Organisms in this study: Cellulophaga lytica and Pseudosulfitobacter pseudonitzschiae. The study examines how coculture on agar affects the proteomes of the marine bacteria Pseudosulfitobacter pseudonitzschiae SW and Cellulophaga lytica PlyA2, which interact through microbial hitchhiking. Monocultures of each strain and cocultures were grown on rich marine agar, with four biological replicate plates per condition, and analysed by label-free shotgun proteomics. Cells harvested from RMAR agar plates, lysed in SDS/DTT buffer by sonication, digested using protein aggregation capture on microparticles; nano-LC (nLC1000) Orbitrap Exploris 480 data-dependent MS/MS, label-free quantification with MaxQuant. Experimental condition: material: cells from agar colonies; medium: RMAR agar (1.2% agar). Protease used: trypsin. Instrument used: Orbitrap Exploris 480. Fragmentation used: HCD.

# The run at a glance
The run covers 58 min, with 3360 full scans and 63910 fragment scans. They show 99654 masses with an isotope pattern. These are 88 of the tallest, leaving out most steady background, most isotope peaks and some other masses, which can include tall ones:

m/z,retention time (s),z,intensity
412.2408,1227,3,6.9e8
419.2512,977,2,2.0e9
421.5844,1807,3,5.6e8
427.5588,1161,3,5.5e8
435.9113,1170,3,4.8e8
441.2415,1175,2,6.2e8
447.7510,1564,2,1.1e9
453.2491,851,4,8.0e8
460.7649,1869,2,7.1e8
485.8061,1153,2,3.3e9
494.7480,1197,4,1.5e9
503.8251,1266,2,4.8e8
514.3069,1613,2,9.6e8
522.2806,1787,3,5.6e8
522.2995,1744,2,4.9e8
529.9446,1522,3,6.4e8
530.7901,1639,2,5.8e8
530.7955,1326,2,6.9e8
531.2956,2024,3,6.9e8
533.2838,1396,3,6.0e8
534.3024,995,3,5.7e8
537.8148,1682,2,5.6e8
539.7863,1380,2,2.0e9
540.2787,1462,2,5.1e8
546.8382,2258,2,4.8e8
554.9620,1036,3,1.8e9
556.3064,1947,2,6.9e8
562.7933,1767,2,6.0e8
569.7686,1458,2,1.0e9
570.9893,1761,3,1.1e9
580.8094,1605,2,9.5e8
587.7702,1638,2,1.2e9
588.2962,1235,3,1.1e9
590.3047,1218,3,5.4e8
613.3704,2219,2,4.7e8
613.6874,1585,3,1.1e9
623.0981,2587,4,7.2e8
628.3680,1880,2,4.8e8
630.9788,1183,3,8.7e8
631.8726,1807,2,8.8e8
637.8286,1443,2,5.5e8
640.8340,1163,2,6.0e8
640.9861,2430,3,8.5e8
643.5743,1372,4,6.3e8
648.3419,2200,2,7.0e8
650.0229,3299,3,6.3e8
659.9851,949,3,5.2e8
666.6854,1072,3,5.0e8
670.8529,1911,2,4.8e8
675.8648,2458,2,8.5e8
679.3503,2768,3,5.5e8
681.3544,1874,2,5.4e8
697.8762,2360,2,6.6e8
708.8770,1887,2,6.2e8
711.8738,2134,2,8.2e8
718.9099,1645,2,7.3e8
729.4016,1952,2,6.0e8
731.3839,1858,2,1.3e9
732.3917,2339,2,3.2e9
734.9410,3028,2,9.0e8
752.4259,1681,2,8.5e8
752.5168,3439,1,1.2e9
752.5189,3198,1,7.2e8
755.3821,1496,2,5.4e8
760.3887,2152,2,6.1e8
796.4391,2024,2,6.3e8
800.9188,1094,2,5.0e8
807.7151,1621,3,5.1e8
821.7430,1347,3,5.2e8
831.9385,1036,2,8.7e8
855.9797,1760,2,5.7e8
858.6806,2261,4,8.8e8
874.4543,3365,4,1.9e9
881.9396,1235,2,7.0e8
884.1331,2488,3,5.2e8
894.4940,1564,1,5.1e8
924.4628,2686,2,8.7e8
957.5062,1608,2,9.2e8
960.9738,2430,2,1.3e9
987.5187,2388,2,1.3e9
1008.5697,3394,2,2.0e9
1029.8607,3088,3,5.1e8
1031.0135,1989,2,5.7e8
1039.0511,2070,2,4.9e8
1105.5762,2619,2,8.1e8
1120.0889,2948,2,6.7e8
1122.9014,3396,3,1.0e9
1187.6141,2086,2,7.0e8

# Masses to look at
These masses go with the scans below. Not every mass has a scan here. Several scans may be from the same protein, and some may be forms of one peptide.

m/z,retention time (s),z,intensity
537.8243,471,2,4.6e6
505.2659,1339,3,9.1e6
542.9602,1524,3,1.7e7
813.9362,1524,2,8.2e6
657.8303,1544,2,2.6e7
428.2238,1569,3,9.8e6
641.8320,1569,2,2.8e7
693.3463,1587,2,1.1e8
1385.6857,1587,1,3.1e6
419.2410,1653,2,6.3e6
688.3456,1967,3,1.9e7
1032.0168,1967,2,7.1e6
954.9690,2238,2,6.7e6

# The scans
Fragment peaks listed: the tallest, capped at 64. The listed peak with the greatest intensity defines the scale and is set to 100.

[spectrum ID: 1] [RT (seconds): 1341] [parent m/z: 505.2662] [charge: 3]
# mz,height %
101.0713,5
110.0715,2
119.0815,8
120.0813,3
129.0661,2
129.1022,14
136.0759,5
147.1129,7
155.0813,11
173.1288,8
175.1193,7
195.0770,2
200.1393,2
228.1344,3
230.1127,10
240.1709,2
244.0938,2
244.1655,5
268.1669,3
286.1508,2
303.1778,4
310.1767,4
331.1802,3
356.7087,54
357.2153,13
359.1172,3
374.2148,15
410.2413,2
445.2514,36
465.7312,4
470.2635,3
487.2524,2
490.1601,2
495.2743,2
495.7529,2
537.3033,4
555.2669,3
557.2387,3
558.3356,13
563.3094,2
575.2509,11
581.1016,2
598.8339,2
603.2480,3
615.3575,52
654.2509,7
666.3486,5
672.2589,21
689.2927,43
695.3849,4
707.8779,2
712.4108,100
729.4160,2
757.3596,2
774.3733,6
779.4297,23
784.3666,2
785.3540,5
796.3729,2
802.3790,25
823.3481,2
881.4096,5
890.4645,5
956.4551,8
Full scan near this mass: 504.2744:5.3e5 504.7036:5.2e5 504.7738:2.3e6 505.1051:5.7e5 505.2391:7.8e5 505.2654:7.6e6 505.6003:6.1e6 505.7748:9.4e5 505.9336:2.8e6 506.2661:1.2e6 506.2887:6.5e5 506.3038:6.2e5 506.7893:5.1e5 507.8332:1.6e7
Fragment matches:
y1: 175.1193
y2: 303.1778
y3: 374.2148
y4: 445.2514
y5: 558.3356
y6: 615.3575
y7: 712.4108
y7^2: 356.7087
b2: 200.1393
b3: 331.1802
b5: 575.2509
b6: 689.2927
b7: 802.3790
b9: 956.4551
y2-17: 286.1508
y7-17: 695.3849
b5-18: 557.2387
b7-18: 784.3666
b7-17: 785.3540
int(PG): 155.0813
int(NL): 228.1344
int(EN): 244.0938
int(LPG): 268.1669
int(DEN): 359.1172
int(PGLAA): 410.2413
int(MDEN): 490.1601
Imm-Q: 101.0713
Proposed peptides:
1. KAMDENLPGLAAQR	0.99
From: Periplasmic chaperone PpiD (Celly_0796, F0RCF1)

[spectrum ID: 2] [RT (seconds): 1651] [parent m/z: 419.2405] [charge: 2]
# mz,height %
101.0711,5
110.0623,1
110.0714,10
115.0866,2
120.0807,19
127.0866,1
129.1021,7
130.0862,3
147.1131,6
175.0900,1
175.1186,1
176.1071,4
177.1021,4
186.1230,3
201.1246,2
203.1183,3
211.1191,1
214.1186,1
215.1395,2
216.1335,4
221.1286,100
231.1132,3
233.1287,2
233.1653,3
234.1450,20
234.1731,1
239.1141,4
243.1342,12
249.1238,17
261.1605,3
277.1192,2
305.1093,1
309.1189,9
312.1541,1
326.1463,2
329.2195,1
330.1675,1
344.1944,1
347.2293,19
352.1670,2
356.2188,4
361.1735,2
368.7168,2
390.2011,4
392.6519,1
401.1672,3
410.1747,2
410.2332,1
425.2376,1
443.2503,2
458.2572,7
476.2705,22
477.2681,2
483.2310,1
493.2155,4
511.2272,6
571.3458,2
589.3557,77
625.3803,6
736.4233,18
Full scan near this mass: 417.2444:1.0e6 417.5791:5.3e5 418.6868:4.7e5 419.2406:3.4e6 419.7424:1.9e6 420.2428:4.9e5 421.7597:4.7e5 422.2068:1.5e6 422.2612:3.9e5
Fragment matches:
y1: 147.1131
y2: 234.1450
y3: 347.2293
y4: 476.2705
y5: 589.3557
y6: 736.4233
y6^2: 368.7168
b2: 249.1238
y1-18: 129.1021
y1-17: 130.0862
y2-18: 216.1335
y3-18: 329.2195
y4-18: 458.2572
y5-18: 571.3458
b2-18: 231.1132
b3-18: 344.1944
a2: 221.1286
precursor-18^2: 410.2332
int(LS): 201.1246
int(LE-28): 215.1395
int(FL-28): 233.1653
int(LE): 243.1342
int(FL): 261.1605
int(ELS-18): 312.1541
int(ELS): 330.1675
int(LEL): 356.2188
int(FLE): 390.2011
int(LELS): 443.2503
Imm-F: 120.0807
Proposed peptides:
1. TFLELSK	0.99
From: Periplasmic chaperone PpiD (Celly_0796, F0RCF1)

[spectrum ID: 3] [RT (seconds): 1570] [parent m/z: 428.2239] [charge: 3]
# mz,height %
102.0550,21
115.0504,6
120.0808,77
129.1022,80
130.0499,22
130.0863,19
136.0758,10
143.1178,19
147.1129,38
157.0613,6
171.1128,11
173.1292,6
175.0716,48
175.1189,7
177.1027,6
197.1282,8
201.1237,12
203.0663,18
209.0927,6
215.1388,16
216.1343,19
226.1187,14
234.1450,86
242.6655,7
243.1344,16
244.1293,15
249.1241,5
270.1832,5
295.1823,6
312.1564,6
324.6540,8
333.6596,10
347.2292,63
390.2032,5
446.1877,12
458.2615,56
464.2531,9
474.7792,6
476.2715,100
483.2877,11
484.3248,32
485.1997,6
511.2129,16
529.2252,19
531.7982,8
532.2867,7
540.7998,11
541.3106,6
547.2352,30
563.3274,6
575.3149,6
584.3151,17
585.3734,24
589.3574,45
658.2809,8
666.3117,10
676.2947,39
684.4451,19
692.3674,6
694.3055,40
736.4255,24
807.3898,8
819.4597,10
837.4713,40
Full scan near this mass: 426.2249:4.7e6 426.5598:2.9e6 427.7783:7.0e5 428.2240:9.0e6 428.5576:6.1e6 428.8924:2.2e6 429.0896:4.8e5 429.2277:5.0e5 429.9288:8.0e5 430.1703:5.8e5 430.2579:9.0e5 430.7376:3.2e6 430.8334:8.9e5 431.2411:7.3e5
Relative to scan 2, the neutral mass is about 445.18 Da heavier. The peaks in common include scan 2's y1, y2, y3, y4, y5 and y6. Shifted by that mass: scan 2's b2 to 694.3055 (b6 here).
Fragment matches:
y1: 147.1129
y2: 234.1450
y3: 347.2292
y4: 476.2715
y5: 589.3574
y5^2: 295.1823
y6: 736.4255
y7: 837.4713
y8^2: 483.2877
y9^2: 540.7998
y10^2: 584.3151
b2: 203.0663
b4: 446.1877
b5: 547.2352
b6: 694.3055
b7: 807.3898
y1-18: 129.1022
y1-17: 130.0863
y2-18: 216.1343
y4-18: 458.2615
y7-18: 819.4597
y8-17^2: 474.7792
y9-18^2: 531.7982
y9-17^2: 532.2867
y10-18^2: 575.3149
b5-18: 529.2252
b6-18: 676.2947
a2: 175.0716
a6: 666.3117
int(LS-28): 173.1292
int(LS): 201.1237
int(LE-28): 215.1388
int(LE): 243.1344
int(DK): 244.1293
int(TF): 249.1241
int(FLE): 390.2032
Imm-E: 102.0550
Imm-F: 120.0808
Proposed peptides:
1. DSDKTFLELSK	0.99
From: Periplasmic chaperone PpiD (Celly_0796, F0RCF1)

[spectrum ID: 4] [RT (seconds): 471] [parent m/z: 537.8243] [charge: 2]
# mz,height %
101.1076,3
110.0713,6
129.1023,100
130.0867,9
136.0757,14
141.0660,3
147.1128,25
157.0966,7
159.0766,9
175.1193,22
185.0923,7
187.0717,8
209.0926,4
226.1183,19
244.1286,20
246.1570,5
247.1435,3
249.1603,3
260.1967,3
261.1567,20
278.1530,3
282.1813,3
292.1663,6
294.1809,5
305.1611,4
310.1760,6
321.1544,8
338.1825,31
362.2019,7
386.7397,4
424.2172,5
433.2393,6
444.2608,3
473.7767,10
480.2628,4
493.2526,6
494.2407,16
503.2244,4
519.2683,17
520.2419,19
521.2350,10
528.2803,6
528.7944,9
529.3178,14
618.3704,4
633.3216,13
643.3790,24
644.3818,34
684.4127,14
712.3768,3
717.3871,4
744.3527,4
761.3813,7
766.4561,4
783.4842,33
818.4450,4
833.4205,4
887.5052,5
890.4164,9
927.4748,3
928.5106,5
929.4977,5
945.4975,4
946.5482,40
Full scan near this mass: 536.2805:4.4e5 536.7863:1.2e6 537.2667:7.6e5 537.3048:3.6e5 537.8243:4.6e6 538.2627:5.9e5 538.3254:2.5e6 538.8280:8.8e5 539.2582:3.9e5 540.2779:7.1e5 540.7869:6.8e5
Fragment matches:
y1: 147.1128
y2: 261.1567
y6: 684.4127
y7: 783.4842
y8: 946.5482
y8^2: 473.7767
b2: 292.1663
b5: 618.3704
y1-18: 129.1023
y1-17: 130.0867
y2-17: 244.1286
y7-17: 766.4561
b4-18: 444.2608
a1: 101.1076
precursor-17^2: 529.3178
Imm-Y: 136.0757
Proposed peptides:
1. KYVARPVNK	0.99
From: Periplasmic chaperone PpiD (Celly_0796, F0RCF1)

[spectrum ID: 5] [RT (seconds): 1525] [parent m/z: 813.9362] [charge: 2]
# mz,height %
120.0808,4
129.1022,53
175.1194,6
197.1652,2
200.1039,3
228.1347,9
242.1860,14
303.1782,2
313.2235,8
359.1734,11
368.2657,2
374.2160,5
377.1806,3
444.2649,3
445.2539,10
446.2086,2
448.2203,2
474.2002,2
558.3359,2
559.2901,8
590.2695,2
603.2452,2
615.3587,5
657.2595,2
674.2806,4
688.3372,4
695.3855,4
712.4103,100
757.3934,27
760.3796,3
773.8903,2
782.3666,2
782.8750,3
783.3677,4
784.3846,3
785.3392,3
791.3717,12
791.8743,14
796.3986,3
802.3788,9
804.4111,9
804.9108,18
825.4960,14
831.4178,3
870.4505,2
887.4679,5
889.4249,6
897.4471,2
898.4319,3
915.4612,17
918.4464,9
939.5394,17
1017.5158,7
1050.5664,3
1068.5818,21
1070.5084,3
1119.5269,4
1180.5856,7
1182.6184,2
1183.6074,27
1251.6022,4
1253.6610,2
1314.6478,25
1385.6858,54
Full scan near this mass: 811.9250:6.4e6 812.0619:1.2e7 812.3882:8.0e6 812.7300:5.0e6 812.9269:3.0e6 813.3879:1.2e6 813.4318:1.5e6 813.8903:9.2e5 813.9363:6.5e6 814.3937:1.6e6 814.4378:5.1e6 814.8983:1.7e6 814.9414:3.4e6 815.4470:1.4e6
Compared with scan 1, the neutral mass is about 113.08 Da heavier. Recurring here: scan 1's y1, y2, y3, y4, y5, y6 and y7. Shifted by that mass: that scan's b2 to 313.2235 (b3 here), b3 to 444.2649 (b4 here), b5 to 688.3372 (b6 here), b6 to 802.3788 (b7 here), b7 to 915.4612 (b8 here).
Fragment matches:
y1: 175.1194
y2: 303.1782
y3: 374.2160
y4: 445.2539
y5: 558.3359
y6: 615.3587
y7: 712.4103
y8: 825.4960
y9: 939.5394
y10: 1068.5818
y11: 1183.6074
y12: 1314.6478
y13: 1385.6858
y14^2: 757.3934
b2: 242.1860
b3: 313.2235
b4: 444.2649
b5: 559.2901
b6: 688.3372
b7: 802.3788
b8: 915.4612
b11: 1182.6184
b12: 1253.6610
y7-17: 695.3855
y10-18: 1050.5664
b8-18: 897.4471
b8-17: 898.4319
a8: 887.4679
int(AQ): 200.1039
int(NL): 228.1347
int(KAMD): 446.2086
Proposed peptides:
1. IKAMDENLPGLAAQR	0.99
From: Periplasmic chaperone PpiD (Celly_0796, F0RCF1)

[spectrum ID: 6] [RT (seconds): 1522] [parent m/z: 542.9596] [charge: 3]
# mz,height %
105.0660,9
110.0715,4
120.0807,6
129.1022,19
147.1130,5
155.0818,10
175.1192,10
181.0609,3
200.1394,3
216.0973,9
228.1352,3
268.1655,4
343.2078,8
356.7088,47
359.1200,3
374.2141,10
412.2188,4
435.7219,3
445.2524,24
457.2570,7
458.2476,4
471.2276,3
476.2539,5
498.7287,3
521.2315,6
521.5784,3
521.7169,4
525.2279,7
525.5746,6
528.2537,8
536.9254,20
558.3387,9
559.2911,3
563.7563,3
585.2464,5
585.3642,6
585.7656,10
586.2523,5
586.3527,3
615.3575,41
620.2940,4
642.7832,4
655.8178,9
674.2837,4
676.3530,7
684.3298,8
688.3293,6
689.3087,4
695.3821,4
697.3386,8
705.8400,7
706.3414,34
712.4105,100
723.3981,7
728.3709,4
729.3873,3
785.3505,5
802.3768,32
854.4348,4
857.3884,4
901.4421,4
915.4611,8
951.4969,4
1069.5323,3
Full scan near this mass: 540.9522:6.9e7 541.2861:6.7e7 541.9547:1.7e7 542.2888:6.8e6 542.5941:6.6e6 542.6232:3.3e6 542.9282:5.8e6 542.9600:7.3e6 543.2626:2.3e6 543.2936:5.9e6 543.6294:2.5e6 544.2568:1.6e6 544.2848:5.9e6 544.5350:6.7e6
The same neutral mass as scan 5, at another charge and at about the same time. Recurring here: scan 5's b7, b8, y1, y3, y4, y5, y6 and y7.
Fragment matches:
y1: 175.1192
y3: 374.2141
y4: 445.2524
y5: 558.3387
y6: 615.3575
y7: 712.4105
y7^2: 356.7088
b5: 559.2911
b6: 688.3293
b7: 802.3768
b8: 915.4611
b10: 1069.5323
y7-17: 695.3821
b7-17: 785.3505
int(PG): 155.0818
int(KA): 200.1394
int(NL): 228.1352
int(LPG): 268.1655
int(DEN): 359.1200
Proposed peptides:
1. IKAMDENLPGLAAQR	0.99
From: Periplasmic chaperone PpiD (Celly_0796, F0RCF1)

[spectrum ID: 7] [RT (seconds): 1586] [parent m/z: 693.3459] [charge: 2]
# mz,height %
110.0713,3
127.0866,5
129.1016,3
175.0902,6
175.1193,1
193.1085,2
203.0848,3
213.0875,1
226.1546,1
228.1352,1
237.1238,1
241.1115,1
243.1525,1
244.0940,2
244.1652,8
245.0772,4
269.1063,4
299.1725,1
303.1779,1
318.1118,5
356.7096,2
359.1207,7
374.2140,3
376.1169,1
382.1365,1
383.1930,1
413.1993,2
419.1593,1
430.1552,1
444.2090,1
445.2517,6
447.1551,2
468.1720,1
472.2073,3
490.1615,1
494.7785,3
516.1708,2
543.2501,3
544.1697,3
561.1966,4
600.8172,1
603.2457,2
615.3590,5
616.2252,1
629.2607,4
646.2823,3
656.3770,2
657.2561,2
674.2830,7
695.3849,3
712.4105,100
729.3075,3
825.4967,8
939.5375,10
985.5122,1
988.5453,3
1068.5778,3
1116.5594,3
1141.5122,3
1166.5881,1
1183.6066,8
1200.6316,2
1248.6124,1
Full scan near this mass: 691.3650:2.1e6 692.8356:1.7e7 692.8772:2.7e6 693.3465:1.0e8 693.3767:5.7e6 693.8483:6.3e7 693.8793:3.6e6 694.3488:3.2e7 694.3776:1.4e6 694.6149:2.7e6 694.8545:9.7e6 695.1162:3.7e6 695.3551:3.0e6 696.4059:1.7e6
Against scan 1, the neutral mass is about 128.10 Da lighter. Shared peaks include that scan's y1, y2, y3, y4, y6, y7 and y7^2. Shifted by that mass: scan 1's b3 to 203.0848 (b2 here), b5 to 447.1551 (b4 here), b6 to 561.1966 (b5 here), b7 to 674.2830 (b6 here).
Fragment matches:
y1: 175.1193
y2: 303.1779
y3: 374.2140
y4: 445.2517
y6: 615.3590
y7: 712.4105
y7^2: 356.7096
y8: 825.4967
y9: 939.5375
y10: 1068.5778
y11: 1183.6066
b2: 203.0848
b3: 318.1118
b4: 447.1551
b5: 561.1966
b6: 674.2830
y7-17: 695.3849
y11-17: 1166.5881
b5-17: 544.1697
b6-17: 657.2561
a2: 175.0902
a4: 419.1593
a6: 646.2823
int(NL): 228.1352
int(EN): 244.0940
int(DE): 245.0772
int(DEN): 359.1207
int(MDE): 376.1169
int(DENL): 472.2073
int(MDEN): 490.1615
Proposed peptides:
1. AMDENLPGLAAQR	0.99
From: Periplasmic chaperone PpiD (Celly_0796, F0RCF1)

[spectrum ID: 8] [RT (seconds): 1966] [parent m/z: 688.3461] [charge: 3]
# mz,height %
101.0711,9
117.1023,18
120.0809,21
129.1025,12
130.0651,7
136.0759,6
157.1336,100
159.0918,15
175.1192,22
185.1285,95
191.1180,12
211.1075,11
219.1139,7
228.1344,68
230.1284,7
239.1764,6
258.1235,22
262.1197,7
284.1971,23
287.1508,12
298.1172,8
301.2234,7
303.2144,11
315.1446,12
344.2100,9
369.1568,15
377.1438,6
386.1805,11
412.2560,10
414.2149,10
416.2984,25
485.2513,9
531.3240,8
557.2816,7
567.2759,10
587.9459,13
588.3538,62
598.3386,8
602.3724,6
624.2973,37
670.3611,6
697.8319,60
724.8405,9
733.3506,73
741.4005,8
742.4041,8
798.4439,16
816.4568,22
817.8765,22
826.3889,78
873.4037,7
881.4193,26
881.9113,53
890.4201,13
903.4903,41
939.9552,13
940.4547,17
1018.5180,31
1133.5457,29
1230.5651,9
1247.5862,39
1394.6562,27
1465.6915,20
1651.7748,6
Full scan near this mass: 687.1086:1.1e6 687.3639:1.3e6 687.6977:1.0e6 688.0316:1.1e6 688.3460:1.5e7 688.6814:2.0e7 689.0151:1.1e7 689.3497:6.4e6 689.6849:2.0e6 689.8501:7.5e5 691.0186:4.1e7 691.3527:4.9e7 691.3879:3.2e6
Fragment matches:
y1: 175.1192
y2: 303.2144
y3: 416.2984
y4: 531.3240
y6^2: 344.2100
y7: 816.4568
y8: 903.4903
y9: 1018.5180
y10: 1133.5457
y10^2: 567.2759
y11^2: 624.2973
y12: 1394.6562
y12^2: 697.8319
y13: 1465.6915
y13^2: 733.3506
y14: 1651.7748
y14^2: 826.3889
y15^2: 890.4201
y16^2: 939.9552
b2: 185.1285
b3: 284.1971
b4: 412.2560
b5: 598.3386
y13-17^2: 724.8405
y14-17^2: 817.8765
y15-18^2: 881.4193
y15-17^2: 881.9113
a2: 157.1336
int(AF-28): 191.1180
int(AF): 219.1139
int(VQ): 228.1344
int(WA-28): 230.1284
int(WA): 258.1235
int(FN): 262.1197
int(QW-28): 287.1508
int(QW): 315.1446
int(FND): 377.1438
int(QWA): 386.1805
int(VQW): 414.2149
int(VQWA): 485.2513
Imm-Q: 101.0711
Imm-F: 120.0809
Imm-W: 159.0918
y16^2 iso1: 940.4547
Proposed peptides:
1. AIVQWAFNDDSEVGDIKR	0.99
From: Periplasmic chaperone PpiD (Celly_0796, F0RCF1)

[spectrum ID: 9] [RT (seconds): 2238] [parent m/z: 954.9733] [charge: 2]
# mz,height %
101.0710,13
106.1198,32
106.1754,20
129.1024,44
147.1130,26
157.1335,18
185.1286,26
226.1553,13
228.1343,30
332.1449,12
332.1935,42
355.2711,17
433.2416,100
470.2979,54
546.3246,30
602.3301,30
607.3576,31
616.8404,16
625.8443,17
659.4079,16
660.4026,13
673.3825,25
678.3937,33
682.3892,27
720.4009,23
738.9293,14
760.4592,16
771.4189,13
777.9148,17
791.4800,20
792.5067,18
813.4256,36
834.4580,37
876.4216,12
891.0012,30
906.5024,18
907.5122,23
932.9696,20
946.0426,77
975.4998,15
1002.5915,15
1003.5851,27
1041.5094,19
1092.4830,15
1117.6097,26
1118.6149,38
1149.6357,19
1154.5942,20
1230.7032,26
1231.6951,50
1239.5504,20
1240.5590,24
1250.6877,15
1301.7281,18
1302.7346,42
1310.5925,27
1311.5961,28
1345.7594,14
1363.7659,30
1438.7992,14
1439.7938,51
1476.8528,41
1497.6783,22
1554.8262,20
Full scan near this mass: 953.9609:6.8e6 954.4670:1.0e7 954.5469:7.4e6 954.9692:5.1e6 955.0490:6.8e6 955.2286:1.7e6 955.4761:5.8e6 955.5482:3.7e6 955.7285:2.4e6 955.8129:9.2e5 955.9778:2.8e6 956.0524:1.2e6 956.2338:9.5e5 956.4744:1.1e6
Fragment matches: nothing assigned
Proposed peptides: unidentified

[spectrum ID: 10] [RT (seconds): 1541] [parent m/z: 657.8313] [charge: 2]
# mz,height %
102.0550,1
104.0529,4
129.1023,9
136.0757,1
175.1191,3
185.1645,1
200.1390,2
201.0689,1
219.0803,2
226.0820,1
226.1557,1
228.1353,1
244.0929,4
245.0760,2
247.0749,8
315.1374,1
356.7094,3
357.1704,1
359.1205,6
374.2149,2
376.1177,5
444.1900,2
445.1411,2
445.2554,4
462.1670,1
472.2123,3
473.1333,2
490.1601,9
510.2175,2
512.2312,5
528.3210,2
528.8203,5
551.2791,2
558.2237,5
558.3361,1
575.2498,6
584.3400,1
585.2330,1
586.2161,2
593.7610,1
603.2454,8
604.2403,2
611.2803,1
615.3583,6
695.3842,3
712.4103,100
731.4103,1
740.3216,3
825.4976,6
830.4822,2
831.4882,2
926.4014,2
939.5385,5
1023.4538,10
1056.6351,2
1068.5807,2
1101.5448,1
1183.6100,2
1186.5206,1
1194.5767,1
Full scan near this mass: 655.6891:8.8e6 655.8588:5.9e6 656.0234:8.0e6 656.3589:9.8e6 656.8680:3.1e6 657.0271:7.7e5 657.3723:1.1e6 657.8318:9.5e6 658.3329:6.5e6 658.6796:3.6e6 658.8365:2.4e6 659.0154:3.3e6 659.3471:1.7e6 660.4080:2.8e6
Against scan 7, the neutral mass is about 71.03 Da lighter. Shared peaks include scan 7's y4, y6, y7, y7^2, y8, y9, y10 and y11. Moved by the same mass: scan 7's b3 to 247.0749 (b2 here), b4 to 376.1177 (b3 here), b5 to 490.1601 (b4 here), b6 to 603.2454 (b5 here).
Fragment matches:
y1: 175.1191
y3: 374.2149
y4: 445.2554
y5: 558.3361
y6: 615.3583
y7: 712.4103
y7^2: 356.7094
y8: 825.4976
y9: 939.5385
y10: 1068.5807
y11: 1183.6100
b2: 247.0749
b3: 376.1177
b4: 490.1601
b5: 603.2454
y7-17: 695.3842
b4-17: 473.1333
b5-18: 585.2330
b5-17: 586.2161
a2: 219.0803
a4: 462.1670
a5: 575.2498
int(NL-28): 200.1390
int(EN-18): 226.0820
int(NL): 228.1353
int(EN): 244.0929
int(DE): 245.0760
int(DEN): 359.1205
Imm-E: 102.0550
Imm-M: 104.0529
Proposed peptides:
1. MDENLPGLAAQR	0.99
From: Periplasmic chaperone PpiD (Celly_0796, F0RCF1)

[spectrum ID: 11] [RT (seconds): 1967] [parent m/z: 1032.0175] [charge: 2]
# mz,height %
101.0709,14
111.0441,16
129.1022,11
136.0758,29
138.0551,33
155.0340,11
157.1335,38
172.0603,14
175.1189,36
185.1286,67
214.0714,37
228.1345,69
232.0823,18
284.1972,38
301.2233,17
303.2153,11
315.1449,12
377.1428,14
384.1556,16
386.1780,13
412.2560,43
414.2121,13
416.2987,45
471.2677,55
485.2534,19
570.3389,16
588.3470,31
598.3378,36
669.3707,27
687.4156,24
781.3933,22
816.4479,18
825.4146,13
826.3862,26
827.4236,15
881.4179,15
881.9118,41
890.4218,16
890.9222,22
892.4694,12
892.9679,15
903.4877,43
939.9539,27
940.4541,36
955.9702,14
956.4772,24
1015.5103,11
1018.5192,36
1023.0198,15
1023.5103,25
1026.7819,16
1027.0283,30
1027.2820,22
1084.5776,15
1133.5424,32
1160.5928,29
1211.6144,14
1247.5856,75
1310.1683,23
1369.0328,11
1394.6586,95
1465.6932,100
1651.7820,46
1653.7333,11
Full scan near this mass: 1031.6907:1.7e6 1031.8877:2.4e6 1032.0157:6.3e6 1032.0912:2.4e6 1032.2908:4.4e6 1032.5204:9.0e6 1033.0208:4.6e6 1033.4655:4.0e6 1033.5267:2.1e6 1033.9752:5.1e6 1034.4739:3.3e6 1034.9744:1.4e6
The same neutral mass as scan 8, at another charge and at about the same time. Recurring here: scan 8's y9, y10, y12, y13, y14, y14^2, y15^2 and y16^2.
Fragment matches:
y1: 175.1189
y2: 303.2153
y3: 416.2987
y5: 588.3470
y6: 687.4156
y8: 903.4877
y9: 1018.5192
y10: 1133.5424
y12: 1394.6586
y13: 1465.6932
y14: 1651.7820
y14^2: 826.3862
y15^2: 890.4218
y16^2: 939.9539
b2: 185.1286
b3: 284.1972
b4: 412.2560
b5: 598.3378
b6: 669.3707
b7: 816.4479
y5-18: 570.3389
y15-18^2: 881.4179
y15-17^2: 881.9118
a2: 157.1335
precursor-18^2: 1023.0198
precursor-17^2: 1023.5103
int(VQ): 228.1345
int(QW): 315.1449
int(FND): 377.1428
int(VQW): 414.2121
int(VQWA): 485.2534
Imm-Q: 101.0709
y15^2 iso1: 890.9222
y16^2 iso1: 940.4541
Proposed peptides:
1. AIVQWAFNDDSEVGDIKR	0.99
From: Periplasmic chaperone PpiD (Celly_0796, F0RCF1)

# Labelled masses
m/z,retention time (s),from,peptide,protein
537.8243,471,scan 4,KYVARPVNK,Periplasmic chaperone PpiD (F0RCF1)
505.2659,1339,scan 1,KAMDENLPGLAAQR,Periplasmic chaperone PpiD (F0RCF1)
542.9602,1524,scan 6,IKAMDENLPGLAAQR,Periplasmic chaperone PpiD (F0RCF1)
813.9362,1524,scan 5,IKAMDENLPGLAAQR,Periplasmic chaperone PpiD (F0RCF1)
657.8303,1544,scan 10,MDENLPGLAAQR,Periplasmic chaperone PpiD (F0RCF1)
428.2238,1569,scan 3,DSDKTFLELSK,Periplasmic chaperone PpiD (F0RCF1)
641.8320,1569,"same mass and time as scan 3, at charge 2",DSDKTFLELSK,Periplasmic chaperone PpiD (F0RCF1)
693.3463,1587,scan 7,AMDENLPGLAAQR,Periplasmic chaperone PpiD (F0RCF1)
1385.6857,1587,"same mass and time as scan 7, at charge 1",AMDENLPGLAAQR,Periplasmic chaperone PpiD (F0RCF1)
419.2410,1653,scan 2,TFLELSK,Periplasmic chaperone PpiD (F0RCF1)
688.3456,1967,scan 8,AIVQWAFNDDSEVGDIKR,Periplasmic chaperone PpiD (F0RCF1)
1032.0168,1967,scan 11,AIVQWAFNDDSEVGDIKR,Periplasmic chaperone PpiD (F0RCF1)
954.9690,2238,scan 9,unassigned,-

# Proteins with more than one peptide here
- Scans 1, 2, 3, 4, 5, 6, 7, 8, 10 and 11: 8 peptides of Periplasmic chaperone PpiD (Celly_0796, F0RCF1). These scans cover residues 485-495 and 498-539 of its 700 residues.